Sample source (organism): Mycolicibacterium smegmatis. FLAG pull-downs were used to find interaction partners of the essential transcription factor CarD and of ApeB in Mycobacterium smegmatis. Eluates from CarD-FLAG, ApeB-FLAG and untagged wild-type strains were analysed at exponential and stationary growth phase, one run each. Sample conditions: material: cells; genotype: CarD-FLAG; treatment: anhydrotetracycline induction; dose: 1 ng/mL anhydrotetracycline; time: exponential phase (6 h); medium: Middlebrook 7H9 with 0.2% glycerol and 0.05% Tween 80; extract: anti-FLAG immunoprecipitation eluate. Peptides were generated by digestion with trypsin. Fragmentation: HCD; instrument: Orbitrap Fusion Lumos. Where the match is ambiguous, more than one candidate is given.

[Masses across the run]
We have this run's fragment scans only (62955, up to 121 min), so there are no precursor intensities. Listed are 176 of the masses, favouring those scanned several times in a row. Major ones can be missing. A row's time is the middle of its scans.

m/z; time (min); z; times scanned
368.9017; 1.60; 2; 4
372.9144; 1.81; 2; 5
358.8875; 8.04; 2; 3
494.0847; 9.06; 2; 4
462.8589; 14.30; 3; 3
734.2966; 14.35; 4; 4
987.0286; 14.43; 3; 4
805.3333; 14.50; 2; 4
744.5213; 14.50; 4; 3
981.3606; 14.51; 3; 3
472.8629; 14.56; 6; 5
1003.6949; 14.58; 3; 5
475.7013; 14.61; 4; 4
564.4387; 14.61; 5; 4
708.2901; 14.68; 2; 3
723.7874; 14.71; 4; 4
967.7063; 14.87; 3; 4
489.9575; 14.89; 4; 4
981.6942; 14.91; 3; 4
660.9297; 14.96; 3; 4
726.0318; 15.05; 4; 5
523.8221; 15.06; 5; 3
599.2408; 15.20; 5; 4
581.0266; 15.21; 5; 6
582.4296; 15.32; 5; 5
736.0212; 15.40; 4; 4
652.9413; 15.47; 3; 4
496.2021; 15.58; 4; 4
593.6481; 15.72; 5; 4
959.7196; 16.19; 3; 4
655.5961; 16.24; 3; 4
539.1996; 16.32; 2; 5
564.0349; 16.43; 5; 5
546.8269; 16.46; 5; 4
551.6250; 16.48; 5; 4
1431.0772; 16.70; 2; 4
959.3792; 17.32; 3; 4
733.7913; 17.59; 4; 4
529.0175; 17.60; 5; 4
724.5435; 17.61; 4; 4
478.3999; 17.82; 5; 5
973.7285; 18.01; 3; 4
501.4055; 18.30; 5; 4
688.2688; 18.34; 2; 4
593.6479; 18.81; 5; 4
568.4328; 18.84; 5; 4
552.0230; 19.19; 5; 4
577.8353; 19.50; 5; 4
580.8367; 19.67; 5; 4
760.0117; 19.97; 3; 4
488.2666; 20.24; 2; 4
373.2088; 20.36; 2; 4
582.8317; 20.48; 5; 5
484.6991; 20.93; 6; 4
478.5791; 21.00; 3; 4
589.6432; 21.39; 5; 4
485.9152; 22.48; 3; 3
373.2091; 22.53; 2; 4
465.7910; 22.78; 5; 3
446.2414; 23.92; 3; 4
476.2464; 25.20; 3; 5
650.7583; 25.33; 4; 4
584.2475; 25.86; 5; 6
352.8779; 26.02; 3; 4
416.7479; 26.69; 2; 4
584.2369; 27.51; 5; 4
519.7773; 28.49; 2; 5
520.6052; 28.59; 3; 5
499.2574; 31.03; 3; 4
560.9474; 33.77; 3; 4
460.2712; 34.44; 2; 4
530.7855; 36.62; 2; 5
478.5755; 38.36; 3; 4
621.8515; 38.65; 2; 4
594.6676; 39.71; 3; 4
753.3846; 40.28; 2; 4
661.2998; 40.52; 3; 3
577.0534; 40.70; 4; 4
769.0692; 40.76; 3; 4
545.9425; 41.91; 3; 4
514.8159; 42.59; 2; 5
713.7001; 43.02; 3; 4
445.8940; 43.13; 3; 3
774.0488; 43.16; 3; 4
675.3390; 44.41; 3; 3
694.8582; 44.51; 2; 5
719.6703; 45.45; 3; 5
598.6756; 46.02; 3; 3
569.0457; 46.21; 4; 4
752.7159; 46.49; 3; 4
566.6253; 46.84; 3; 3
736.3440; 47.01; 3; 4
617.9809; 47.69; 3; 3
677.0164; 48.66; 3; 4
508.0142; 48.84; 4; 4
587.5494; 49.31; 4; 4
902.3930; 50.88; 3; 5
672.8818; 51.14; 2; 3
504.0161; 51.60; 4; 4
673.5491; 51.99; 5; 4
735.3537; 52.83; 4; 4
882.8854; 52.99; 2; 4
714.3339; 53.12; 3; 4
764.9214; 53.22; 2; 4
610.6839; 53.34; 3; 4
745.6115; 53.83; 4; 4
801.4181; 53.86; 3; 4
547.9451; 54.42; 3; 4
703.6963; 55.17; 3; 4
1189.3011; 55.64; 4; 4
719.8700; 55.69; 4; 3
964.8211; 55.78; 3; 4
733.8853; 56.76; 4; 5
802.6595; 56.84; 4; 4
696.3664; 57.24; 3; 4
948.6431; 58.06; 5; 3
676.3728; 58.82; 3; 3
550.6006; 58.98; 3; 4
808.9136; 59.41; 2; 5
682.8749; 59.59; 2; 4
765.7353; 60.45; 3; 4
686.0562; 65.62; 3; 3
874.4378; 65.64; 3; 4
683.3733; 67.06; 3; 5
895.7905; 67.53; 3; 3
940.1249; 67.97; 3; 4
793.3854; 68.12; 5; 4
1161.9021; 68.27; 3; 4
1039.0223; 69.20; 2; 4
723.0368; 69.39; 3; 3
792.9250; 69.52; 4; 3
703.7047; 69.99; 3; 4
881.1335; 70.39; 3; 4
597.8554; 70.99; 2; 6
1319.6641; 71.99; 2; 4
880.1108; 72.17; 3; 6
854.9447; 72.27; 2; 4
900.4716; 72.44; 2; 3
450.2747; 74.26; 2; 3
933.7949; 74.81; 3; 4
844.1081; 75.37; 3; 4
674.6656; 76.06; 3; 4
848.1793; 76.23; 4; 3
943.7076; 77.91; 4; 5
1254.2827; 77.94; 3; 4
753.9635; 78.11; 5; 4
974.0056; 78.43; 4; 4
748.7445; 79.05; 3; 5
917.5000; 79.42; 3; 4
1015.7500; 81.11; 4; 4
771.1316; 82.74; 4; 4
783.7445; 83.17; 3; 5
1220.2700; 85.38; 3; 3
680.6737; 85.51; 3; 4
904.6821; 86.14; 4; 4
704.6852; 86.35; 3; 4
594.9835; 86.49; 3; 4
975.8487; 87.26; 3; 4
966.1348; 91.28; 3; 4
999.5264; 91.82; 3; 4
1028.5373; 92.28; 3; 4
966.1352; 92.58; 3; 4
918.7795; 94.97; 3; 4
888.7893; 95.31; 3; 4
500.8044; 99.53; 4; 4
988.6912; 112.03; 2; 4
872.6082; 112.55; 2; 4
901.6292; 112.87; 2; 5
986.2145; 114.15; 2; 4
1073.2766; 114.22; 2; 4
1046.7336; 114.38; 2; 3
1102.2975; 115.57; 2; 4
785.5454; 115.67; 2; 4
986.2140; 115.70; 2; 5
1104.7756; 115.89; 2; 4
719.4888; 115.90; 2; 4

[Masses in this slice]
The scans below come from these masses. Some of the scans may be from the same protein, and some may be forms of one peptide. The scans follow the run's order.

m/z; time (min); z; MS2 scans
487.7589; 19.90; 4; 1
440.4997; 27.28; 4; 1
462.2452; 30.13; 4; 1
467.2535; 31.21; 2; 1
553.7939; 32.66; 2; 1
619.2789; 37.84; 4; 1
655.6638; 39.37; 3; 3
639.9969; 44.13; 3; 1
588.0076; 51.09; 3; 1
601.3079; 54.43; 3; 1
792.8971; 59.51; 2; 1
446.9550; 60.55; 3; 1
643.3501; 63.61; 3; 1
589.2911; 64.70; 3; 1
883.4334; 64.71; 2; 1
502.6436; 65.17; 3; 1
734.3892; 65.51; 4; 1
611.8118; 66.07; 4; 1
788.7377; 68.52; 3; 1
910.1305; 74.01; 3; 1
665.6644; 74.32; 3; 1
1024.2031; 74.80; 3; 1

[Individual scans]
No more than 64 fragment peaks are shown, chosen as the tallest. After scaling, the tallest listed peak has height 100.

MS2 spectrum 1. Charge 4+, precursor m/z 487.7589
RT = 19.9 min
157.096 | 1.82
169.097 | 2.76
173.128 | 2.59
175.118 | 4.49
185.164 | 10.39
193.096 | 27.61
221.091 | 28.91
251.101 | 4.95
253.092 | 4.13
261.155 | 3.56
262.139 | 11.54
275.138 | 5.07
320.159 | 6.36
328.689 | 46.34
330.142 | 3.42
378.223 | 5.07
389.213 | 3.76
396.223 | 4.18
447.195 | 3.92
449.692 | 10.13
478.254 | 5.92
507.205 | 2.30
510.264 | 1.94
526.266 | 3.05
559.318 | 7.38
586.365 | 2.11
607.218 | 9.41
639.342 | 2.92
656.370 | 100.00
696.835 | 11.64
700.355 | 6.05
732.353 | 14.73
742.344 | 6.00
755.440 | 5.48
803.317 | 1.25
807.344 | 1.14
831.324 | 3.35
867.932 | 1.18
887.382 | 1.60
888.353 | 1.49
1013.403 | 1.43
Explained peaks: nothing assigned
Top candidate: unidentified
Seems to contain ions of: GYVPAVQNK, charge 2, m/z 488.27; its peaks: b2 (221.09), y2 (261.16), b3 (320.16), y3 (389.21), y5 (559.32), y6 (656.37), y7 (755.44)

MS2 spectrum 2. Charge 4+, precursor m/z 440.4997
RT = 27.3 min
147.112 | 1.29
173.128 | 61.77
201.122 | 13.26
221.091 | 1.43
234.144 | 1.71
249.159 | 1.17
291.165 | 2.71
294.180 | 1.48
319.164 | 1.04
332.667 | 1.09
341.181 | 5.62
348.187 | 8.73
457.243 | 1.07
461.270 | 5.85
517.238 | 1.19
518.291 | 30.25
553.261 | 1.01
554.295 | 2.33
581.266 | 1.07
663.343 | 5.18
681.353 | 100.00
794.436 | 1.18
Explained peaks: y1 (147.11), y2-NH3 (201.12)
Top candidate: VRDLQPYIGKEIEAK (0.60)
Protein: Small ribosomal subunit protein bS1 (rpsA, A0QYY6), if the peptide is right
Likely interfering peptide: SLYGLGGSK, charge 2, m/z 441.24; its peaks: y2 (234.14), y3 (291.17), y4 (348.19), y5 (461.27), y6 (518.29), y7 (681.35), y8 (794.44)

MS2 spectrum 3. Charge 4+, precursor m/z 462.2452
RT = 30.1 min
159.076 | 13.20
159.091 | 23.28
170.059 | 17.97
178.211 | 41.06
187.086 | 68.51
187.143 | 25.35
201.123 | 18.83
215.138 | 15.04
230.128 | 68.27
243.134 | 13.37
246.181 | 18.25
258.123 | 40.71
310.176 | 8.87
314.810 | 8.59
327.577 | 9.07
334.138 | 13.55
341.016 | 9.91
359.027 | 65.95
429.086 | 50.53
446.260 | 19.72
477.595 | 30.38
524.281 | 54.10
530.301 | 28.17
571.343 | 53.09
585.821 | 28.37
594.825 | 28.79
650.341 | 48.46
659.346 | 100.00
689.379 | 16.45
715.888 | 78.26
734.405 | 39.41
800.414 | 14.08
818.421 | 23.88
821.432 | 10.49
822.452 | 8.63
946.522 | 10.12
Explained peaks: int GT (159.08), imm W (159.09), int TI-CO (187.14), int TI (215.14), a2 (230.13), int IE (243.13), y2 (246.18), b2 (258.12), y4 (446.26), y12^3 (477.60), y9^2 (530.30), y10-H2O^2 (585.82), y10^2 (594.83), y11-H2O^2 (650.34), y11^2 (659.35), y6 (689.38), y12^2 (715.89), y7-H2O (800.41), y7 (818.42), y8 (946.52)
Top candidate: AWGTIEELKEKDEAVK (0.99)
Protein: Small ribosomal subunit protein bS1 (rpsA, A0QYY6)

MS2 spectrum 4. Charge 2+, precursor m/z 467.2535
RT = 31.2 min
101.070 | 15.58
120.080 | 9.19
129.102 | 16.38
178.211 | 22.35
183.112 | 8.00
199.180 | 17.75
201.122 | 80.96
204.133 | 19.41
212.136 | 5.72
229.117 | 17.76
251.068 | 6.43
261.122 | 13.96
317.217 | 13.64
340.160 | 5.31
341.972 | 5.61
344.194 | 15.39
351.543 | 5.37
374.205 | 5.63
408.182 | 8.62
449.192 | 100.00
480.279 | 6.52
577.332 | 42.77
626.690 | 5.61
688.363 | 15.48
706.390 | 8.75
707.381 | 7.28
Explained peaks: imm Q (101.07), y1-H2O (129.10), a2 (201.12), y2 (204.13), b2 (229.12), int PY (261.12), y3 (317.22), int PYI (374.21), y4 (480.28), y5 (577.33), y6-NH3 (688.36)
Top candidate: DLQPYIGK (0.95)
Protein: Small ribosomal subunit protein bS1 (rpsA, A0QYY6)

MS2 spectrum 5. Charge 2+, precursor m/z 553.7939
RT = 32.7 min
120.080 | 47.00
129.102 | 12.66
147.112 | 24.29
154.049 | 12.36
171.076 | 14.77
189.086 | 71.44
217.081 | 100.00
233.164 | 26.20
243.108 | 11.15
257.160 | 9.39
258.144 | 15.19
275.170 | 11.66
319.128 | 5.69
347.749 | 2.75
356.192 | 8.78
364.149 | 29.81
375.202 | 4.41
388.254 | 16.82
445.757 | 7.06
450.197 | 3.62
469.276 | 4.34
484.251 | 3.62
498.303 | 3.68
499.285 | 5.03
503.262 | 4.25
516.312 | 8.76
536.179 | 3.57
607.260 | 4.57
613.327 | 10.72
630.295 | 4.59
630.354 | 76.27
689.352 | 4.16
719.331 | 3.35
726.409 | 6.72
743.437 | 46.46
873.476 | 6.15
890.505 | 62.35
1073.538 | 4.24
Explained peaks: imm F (120.08), y1-H2O (129.10), y1 (147.11), a2 (189.09), b2 (217.08), int NQ (243.11), y2-H2O (257.16), y2-NH3 (258.14), y2 (275.17), int LNQ (356.19), b3 (364.15), int FLN (375.20), y3 (388.25), y7^2 (445.76), int LNQL (469.28), int NQLQ (484.25), y4-H2O (498.30), y4-NH3 (499.29), int FLNQ (503.26), y4 (516.31), y5-NH3 (613.33), y5 (630.35), b6 (719.33), y6-NH3 (726.41), y6 (743.44), y7-NH3 (873.48), y7 (890.51)
Top candidate: SEFLNQLQK (0.99)
Protein: Small ribosomal subunit protein bS1 (rpsA, A0QYY6)

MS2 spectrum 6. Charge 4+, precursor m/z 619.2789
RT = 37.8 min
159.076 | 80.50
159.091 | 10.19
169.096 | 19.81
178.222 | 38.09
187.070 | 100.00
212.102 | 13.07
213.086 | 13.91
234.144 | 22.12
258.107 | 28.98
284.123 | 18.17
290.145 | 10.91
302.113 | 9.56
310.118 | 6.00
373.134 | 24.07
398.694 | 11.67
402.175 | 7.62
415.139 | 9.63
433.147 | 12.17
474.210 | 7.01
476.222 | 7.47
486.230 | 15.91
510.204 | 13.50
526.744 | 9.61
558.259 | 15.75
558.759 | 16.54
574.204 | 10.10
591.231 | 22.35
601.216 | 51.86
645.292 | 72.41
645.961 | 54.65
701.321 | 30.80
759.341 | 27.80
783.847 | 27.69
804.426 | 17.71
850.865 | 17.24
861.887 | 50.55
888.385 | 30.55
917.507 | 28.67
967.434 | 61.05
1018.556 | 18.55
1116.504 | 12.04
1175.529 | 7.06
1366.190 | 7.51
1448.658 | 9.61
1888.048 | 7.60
Explained peaks: a2 (159.08), int PA (169.10), b2 (187.07), int PN (212.10), int DP (213.09), y2 (234.14), b3 (258.11), int ADP (284.12), b4 (373.13), y4 (486.23), y18^3 (645.29), y20^3 (701.32), y7 (759.34), y16^2 (861.89), y8 (888.39), y18^2 (967.43)
Top candidate: DAADPAPNPHATAEEVEAAMHDSK (0.90)
Protein: Methyltransferase, UbiE/COQ5 family protein (MSMEG_1049, A0QRA8)

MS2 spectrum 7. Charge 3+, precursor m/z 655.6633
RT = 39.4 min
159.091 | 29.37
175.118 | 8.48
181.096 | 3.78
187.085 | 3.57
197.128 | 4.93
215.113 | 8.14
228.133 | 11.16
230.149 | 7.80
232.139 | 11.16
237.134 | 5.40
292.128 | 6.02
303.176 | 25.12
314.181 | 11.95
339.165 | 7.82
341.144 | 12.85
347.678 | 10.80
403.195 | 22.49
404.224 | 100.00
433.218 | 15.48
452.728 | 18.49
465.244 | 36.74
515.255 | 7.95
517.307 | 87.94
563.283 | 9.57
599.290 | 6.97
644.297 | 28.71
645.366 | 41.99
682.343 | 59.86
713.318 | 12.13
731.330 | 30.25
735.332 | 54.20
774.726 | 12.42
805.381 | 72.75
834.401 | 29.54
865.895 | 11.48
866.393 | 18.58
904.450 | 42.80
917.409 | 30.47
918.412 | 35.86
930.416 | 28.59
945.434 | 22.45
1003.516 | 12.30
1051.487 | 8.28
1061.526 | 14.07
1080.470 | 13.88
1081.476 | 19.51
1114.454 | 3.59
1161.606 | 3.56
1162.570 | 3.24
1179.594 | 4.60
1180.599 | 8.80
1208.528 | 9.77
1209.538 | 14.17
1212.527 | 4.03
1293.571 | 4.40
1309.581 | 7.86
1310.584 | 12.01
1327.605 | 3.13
Explained peaks: b2 (237.13), b6^2 (339.17), int PDQ (341.14), b7^2 (403.20), b8^2 (452.73), b4 (465.24), y5 (563.28), y7 (735.33), b7 (805.38), y8 (834.40), b8 (904.45), y9-NH3 (945.43), b9 (1003.52), y10 (1061.53)
Top candidate: HVEVPDQVVQVGDDAMVK (0.99)
Protein: Small ribosomal subunit protein bS1 (rpsA, A0QYY6)
Likely interfering peptide: SRAEAESWYQTKYEELQITAGR, charge 4, m/z 654.82; its peaks: y1 (175.12), y2 (232.14), y3 (303.18), y4 (404.22), b5 (515.26), y5 (517.31), b6 (644.30), y6 (645.37), b7 (731.33), b8 (917.41), b9 (1080.47), y10 (1179.59), b10 (1208.53), b11 (1309.58)

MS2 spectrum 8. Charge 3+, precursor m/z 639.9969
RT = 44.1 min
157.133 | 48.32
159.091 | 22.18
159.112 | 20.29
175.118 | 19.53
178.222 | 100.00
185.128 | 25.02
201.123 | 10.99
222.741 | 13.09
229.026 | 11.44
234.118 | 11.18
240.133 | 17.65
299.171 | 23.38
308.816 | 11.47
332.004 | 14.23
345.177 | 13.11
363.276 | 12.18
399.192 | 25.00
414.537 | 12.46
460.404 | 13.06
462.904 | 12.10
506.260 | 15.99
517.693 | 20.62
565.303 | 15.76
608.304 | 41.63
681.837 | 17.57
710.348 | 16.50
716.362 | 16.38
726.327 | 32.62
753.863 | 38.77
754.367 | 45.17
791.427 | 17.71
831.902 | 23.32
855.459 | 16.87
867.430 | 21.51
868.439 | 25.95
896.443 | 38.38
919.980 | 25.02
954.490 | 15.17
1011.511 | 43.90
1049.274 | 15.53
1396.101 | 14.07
Explained peaks: a2 (157.13), y1 (175.12), b2 (185.13), y10^2 (506.26), y12^2 (608.30), y13^2 (681.84), y14^2 (710.35), y15^2 (753.86), y15^2+i (754.37), y17^2 (831.90), y18^2 (867.43), y9 (954.49), y10 (1011.51)
Top candidate: AIAGVSGFGFGGANAHVVMR (0.90)
Protein: Polyketide synthase PKS13 (pks13, I7FMV0)

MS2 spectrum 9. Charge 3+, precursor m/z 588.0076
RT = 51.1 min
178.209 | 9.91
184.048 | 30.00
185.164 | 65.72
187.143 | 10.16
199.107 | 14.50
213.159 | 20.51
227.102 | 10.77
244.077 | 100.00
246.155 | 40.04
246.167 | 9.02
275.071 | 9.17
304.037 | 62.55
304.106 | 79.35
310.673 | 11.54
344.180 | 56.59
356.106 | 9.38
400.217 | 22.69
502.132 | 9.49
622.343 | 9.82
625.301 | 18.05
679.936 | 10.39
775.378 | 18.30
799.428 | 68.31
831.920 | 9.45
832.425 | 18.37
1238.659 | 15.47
Explained peaks: a2 (185.16), b2 (213.16), y7^2 (400.22), y7 (799.43), y12 (1238.66)
Top candidate: IVPTIPAASLPTSEPLR (0.60)
Protein: Phosphoesterase PA-phosphatase related protein (MSMEI_0618, I7G3N2), if the peptide is right

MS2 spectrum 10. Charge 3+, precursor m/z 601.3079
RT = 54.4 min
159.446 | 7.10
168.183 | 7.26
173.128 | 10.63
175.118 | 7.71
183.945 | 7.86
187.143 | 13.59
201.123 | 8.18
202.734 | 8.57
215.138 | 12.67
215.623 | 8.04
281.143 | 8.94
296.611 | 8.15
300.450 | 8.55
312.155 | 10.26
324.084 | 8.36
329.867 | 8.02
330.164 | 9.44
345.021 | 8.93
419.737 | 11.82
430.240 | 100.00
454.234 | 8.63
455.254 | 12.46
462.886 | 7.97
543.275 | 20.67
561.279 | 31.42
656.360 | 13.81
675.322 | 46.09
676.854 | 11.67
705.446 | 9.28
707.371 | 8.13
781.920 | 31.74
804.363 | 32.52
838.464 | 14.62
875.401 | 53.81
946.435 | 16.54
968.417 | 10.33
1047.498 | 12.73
Explained peaks: int VT-CO (173.13), y1 (175.12), a2 (187.14), int VT (201.12), b2 (215.14), y4^2 (215.62), y5^2 (281.14), b3-H2O (312.16), b3 (330.16), y4 (430.24), y5 (561.28), b7 (656.36), y6 (675.32), y7 (804.36), b9-H2O (838.46), y8 (875.40), y9 (946.44)
Top candidate: LTDLAAAVTAAENMPSAR (0.99)
Protein: Uncharacterized protein (MSMEG_6434, A0R659)

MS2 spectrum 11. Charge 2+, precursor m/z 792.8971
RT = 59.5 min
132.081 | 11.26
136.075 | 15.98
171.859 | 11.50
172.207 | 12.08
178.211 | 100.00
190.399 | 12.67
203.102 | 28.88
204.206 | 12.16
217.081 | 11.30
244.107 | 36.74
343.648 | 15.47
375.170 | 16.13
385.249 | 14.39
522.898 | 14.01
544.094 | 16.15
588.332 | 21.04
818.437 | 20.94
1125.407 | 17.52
Explained peaks: imm Y (136.08), y2 (203.10), b2 (244.11), y6 (588.33), y8 (818.44)
Top candidate: GWFYNVMVTGVKPS (0.90)
Protein: Methyltransferase, UbiE/COQ5 family protein (MSMEG_1049, A0QRA8)

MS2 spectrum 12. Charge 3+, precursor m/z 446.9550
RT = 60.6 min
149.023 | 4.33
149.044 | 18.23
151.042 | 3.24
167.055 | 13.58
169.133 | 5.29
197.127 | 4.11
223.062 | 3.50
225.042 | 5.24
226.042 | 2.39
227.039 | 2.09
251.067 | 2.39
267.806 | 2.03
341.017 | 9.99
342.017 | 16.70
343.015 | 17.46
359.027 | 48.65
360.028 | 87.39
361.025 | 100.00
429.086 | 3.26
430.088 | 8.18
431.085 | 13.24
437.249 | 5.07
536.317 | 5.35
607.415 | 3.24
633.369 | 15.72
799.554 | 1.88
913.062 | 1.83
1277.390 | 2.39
Explained peaks: y3 (437.25), y4 (536.32), b6 (607.42), y5 (633.37)
Top candidate: LLAPVLVPVVYR (0.90)
Protein: Uncharacterized protein (MSMEG_6434, A0R659)

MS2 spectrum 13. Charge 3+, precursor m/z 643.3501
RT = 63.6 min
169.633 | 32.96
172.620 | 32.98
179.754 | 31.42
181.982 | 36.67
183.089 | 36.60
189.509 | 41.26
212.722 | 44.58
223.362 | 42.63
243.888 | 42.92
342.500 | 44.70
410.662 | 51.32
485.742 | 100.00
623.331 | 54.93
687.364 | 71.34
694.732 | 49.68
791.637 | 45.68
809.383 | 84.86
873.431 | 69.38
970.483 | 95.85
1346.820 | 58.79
Explained peaks: y9^2 (485.74), y6 (687.36), y8 (873.43), y9 (970.48)
Top candidate: FVGLIDTVLPGEPIDQSK (0.60)
Protein: Polyketide synthase PKS13 (pks13, I7FMV0), if the peptide is right

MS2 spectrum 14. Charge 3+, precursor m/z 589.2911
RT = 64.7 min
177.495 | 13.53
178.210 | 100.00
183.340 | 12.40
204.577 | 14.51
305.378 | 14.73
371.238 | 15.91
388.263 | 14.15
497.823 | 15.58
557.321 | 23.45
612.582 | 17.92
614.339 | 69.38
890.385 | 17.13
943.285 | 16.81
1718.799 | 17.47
Explained peaks: y3 (371.24), y4 (557.32), y5 (614.34), b9-H2O (890.39)
Top candidate: TASEEFTAAMLGWPVR (0.60)
Protein: Methyltransferase, UbiE/COQ5 family protein (MSMEG_1049, A0QRA8), if the peptide is right

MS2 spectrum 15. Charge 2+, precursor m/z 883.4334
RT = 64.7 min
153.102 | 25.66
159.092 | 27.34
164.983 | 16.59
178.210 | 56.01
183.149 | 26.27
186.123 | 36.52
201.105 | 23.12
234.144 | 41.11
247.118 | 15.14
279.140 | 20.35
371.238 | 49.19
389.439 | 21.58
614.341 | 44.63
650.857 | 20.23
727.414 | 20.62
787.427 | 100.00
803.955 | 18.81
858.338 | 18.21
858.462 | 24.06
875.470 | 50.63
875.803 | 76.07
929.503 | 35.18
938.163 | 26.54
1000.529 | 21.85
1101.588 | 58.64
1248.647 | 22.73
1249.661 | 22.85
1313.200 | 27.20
Explained peaks: imm W (159.09), y3 (371.24), y5 (614.34), y6 (727.41), y7 (858.46), y8 (929.50), y9 (1000.53), y10 (1101.59), y11 (1248.65), y11+i (1249.66)
Top candidate: TASEEFTAAMLGWPVR (0.99)
Protein: Methyltransferase, UbiE/COQ5 family protein (MSMEG_1049, A0QRA8)

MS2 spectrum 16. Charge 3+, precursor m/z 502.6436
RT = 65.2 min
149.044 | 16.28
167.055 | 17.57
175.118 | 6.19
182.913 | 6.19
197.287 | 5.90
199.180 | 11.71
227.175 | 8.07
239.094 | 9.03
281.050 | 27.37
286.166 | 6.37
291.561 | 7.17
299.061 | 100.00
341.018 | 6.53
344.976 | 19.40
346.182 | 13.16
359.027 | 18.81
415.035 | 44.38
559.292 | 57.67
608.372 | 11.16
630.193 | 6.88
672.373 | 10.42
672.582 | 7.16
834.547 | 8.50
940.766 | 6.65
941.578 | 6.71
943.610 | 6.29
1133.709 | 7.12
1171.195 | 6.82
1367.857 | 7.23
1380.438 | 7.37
Explained peaks: y1 (175.12), a2 (199.18), b2 (227.18), y3 (346.18), y6 (559.29), y7 (672.37), b9 (834.55)
Top candidate: LLPVGIGALIGGVGNR (0.90)
Protein: EcsC protein family protein (MSMEG_5048, A0R2B0)

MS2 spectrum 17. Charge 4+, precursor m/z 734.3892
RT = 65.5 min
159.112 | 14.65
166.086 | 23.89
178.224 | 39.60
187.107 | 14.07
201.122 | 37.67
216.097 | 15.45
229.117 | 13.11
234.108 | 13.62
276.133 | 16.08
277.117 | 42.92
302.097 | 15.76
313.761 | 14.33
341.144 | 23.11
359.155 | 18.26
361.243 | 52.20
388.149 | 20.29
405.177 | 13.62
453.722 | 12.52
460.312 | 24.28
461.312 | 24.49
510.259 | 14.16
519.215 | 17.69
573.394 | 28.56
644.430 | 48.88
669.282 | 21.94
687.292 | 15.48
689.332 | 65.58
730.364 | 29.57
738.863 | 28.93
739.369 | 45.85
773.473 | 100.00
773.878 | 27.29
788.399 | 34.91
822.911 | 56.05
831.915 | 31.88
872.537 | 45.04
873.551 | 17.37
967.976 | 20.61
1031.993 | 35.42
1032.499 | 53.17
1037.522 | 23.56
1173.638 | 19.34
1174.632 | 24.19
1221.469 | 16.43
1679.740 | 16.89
Explained peaks: int VS-CO (159.11), int VS (187.11), int LS (201.12), int EV (229.12), int GDE (302.10), int PNE (341.14), int SVGD (359.16), y3 (361.24), y4 (460.31), b9-H2O^2 (510.26), y5 (573.39), y6 (644.43), b12^2 (689.33), b13^2 (738.86), b13^2+i (739.37), y7 (773.47), b14^2 (788.40), b15-H2O^2 (822.91), b15^2 (831.92), y8 (872.54), b19^2 (1031.99), b19^2+i (1032.50), b9 (1037.52), y11 (1173.64), y11+i (1174.63)
Top candidate: ELSIKHDVDPNEVVSVGDEVEALVLTK (0.90)
Protein: Small ribosomal subunit protein bS1 (rpsA, A0QYY6)

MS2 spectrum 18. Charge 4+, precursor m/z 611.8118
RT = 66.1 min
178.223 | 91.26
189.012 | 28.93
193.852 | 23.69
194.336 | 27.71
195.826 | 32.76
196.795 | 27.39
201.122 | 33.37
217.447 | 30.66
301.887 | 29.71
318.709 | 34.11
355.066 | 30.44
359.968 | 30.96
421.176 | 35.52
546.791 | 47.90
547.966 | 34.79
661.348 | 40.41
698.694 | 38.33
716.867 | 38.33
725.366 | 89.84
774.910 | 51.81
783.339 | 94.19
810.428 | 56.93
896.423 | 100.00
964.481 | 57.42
Explained peaks: int LS (201.12), y10^2 (546.79), y13^2 (725.37), b7 (783.34), b8 (896.42), y9 (964.48)
Top candidate: C[Carbamidomethyl]HIDLSGIVEEVKAQYDAVAAR (0.60)

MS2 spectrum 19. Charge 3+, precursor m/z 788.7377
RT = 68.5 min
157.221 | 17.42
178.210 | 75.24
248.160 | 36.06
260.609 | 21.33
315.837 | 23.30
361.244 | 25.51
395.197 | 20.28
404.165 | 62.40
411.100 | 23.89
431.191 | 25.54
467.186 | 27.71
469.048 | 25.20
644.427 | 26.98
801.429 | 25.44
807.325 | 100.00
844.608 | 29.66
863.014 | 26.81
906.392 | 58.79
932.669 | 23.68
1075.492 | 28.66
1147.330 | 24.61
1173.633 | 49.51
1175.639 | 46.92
Against scan 17, the neutral mass is about 570.34 Da lighter. Shared peaks include that scan's y3, y6 and y11. Shifted by that mass, divided by the ion's charge: that scan's b9 to 467.19 (b4 here), b12^2 to 404.17 (b7^2 here).
Explained peaks: y2 (248.16), y3 (361.24), b7^2 (404.17), b4 (467.19), y6 (644.43), b7 (807.33), b8 (906.39), y11 (1173.63)
Top candidate: HDVDPNEVVSVGDEVEALVLTK (0.90)
Protein: Small ribosomal subunit protein bS1 (rpsA, A0QYY6)

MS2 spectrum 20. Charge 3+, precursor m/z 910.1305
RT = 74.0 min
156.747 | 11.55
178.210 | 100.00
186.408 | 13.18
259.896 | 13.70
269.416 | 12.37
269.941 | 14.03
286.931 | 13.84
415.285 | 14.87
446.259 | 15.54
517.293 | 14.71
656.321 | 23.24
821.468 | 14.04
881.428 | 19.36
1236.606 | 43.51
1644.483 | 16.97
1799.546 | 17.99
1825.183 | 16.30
Explained peaks: y4 (446.26), y5 (517.29), b7 (656.32), b9 (881.43), y12 (1236.61)
Top candidate: PSPSVTSPQVAVNDIGSAEDFLAAIDK (0.60)
Protein: Small ribosomal subunit protein bS1 (rpsA, A0QYY6), if the peptide is right

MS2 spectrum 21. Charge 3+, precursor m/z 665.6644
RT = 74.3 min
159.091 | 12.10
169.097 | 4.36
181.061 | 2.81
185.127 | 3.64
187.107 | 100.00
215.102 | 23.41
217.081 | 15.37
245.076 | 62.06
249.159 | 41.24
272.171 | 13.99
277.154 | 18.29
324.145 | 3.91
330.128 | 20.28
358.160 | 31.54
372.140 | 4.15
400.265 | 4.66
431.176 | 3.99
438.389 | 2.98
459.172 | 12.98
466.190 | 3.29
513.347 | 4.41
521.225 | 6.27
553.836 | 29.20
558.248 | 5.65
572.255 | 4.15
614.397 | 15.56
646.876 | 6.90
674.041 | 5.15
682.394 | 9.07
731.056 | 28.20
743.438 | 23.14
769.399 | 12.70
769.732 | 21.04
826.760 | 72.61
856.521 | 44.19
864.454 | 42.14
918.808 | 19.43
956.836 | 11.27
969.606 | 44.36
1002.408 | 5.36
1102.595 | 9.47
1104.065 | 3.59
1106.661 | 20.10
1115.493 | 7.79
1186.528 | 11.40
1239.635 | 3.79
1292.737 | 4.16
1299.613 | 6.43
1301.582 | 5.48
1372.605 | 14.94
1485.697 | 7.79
Explained peaks: nothing assigned
Top candidate: unknown

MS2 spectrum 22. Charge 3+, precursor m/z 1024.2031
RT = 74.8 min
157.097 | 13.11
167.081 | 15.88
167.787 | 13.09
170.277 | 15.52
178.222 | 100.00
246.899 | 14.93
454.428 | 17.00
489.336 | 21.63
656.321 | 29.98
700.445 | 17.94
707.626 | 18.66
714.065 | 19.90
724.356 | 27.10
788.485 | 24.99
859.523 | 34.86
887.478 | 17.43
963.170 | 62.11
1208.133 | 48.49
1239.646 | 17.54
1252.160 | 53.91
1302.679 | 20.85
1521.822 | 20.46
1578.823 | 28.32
Explained peaks: a2 (157.10), b2-H2O (167.08), y4 (489.34), b7 (656.32), y7 (788.49), y8 (859.52), y23^2 (1208.13), y14 (1521.82), y15 (1578.82)
Top candidate: PSPSVTSPQVAVNDIGSAEDFLAAIDKTIK (0.60)
Protein: Small ribosomal subunit protein bS1 (rpsA, A0QYY6), if the peptide is right

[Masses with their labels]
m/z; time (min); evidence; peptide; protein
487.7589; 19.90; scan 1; unknown; -
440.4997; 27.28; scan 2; VRDLQPYIGKEIEAK (uncertain); rpsA, if the peptide is right
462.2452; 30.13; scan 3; AWGTIEELKEKDEAVK; rpsA
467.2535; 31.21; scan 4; DLQPYIGK; rpsA
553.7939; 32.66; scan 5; SEFLNQLQK; rpsA
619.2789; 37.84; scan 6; DAADPAPNPHATAEEVEAAMHDSK; Methyltransferase, UbiE/COQ5 family protein (A0QRA8)
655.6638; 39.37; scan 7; HVEVPDQVVQVGDDAMVK; rpsA
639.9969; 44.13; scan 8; AIAGVSGFGFGGANAHVVMR; pks13
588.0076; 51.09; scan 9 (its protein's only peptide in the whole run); IVPTIPAASLPTSEPLR (uncertain); Phosphoesterase PA-phosphatase related protein (I7G3N2), if the peptide is right (rests on one peptide)
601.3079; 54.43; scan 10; LTDLAAAVTAAENMPSAR; Uncharacterized protein (A0R659)
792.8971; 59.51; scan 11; GWFYNVMVTGVKPS; Methyltransferase, UbiE/COQ5 family protein (A0QRA8)
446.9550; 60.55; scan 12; LLAPVLVPVVYR; Uncharacterized protein (A0R659)
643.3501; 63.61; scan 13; FVGLIDTVLPGEPIDQSK (uncertain); pks13, if the peptide is right
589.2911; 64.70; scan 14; TASEEFTAAMLGWPVR (uncertain); Methyltransferase, UbiE/COQ5 family protein (A0QRA8), if the peptide is right
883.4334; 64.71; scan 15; TASEEFTAAMLGWPVR; Methyltransferase, UbiE/COQ5 family protein (A0QRA8)
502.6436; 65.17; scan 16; LLPVGIGALIGGVGNR; EcsC protein family protein (A0R2B0)
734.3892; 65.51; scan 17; ELSIKHDVDPNEVVSVGDEVEALVLTK; rpsA
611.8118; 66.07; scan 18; C[Carbamidomethyl]HIDLSGIVEEVKAQYDAVAAR (uncertain); -
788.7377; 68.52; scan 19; HDVDPNEVVSVGDEVEALVLTK; rpsA
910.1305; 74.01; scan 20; PSPSVTSPQVAVNDIGSAEDFLAAIDK (uncertain); rpsA, if the peptide is right
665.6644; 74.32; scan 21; unknown; -
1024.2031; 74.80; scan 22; PSPSVTSPQVAVNDIGSAEDFLAAIDKTIK (uncertain); rpsA, if the peptide is right

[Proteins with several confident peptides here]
- Scans 3, 4, 5, 7, 17 and 19: 6 peptides of Small ribosomal subunit protein bS1 (rpsA, A0QYY6). These scans cover residues 67-93, 112-127, 160-167, 200-208 and 330-347 of its 479 residues. Scans 2, 20 and 22 may belong here too.
- Scans 6, 11 and 15: 3 peptides of Methyltransferase, UbiE/COQ5 family protein (MSMEG_1049, A0QRA8). These scans cover residues 6-29, 257-272 and 313-326 of its 326 residues. Scan 14 may belong here too.
- Scans 10 and 12: 2 peptides of Uncharacterized protein (MSMEG_6434, A0R659). These scans cover residues 95-106 and 175-192 of its 218 residues.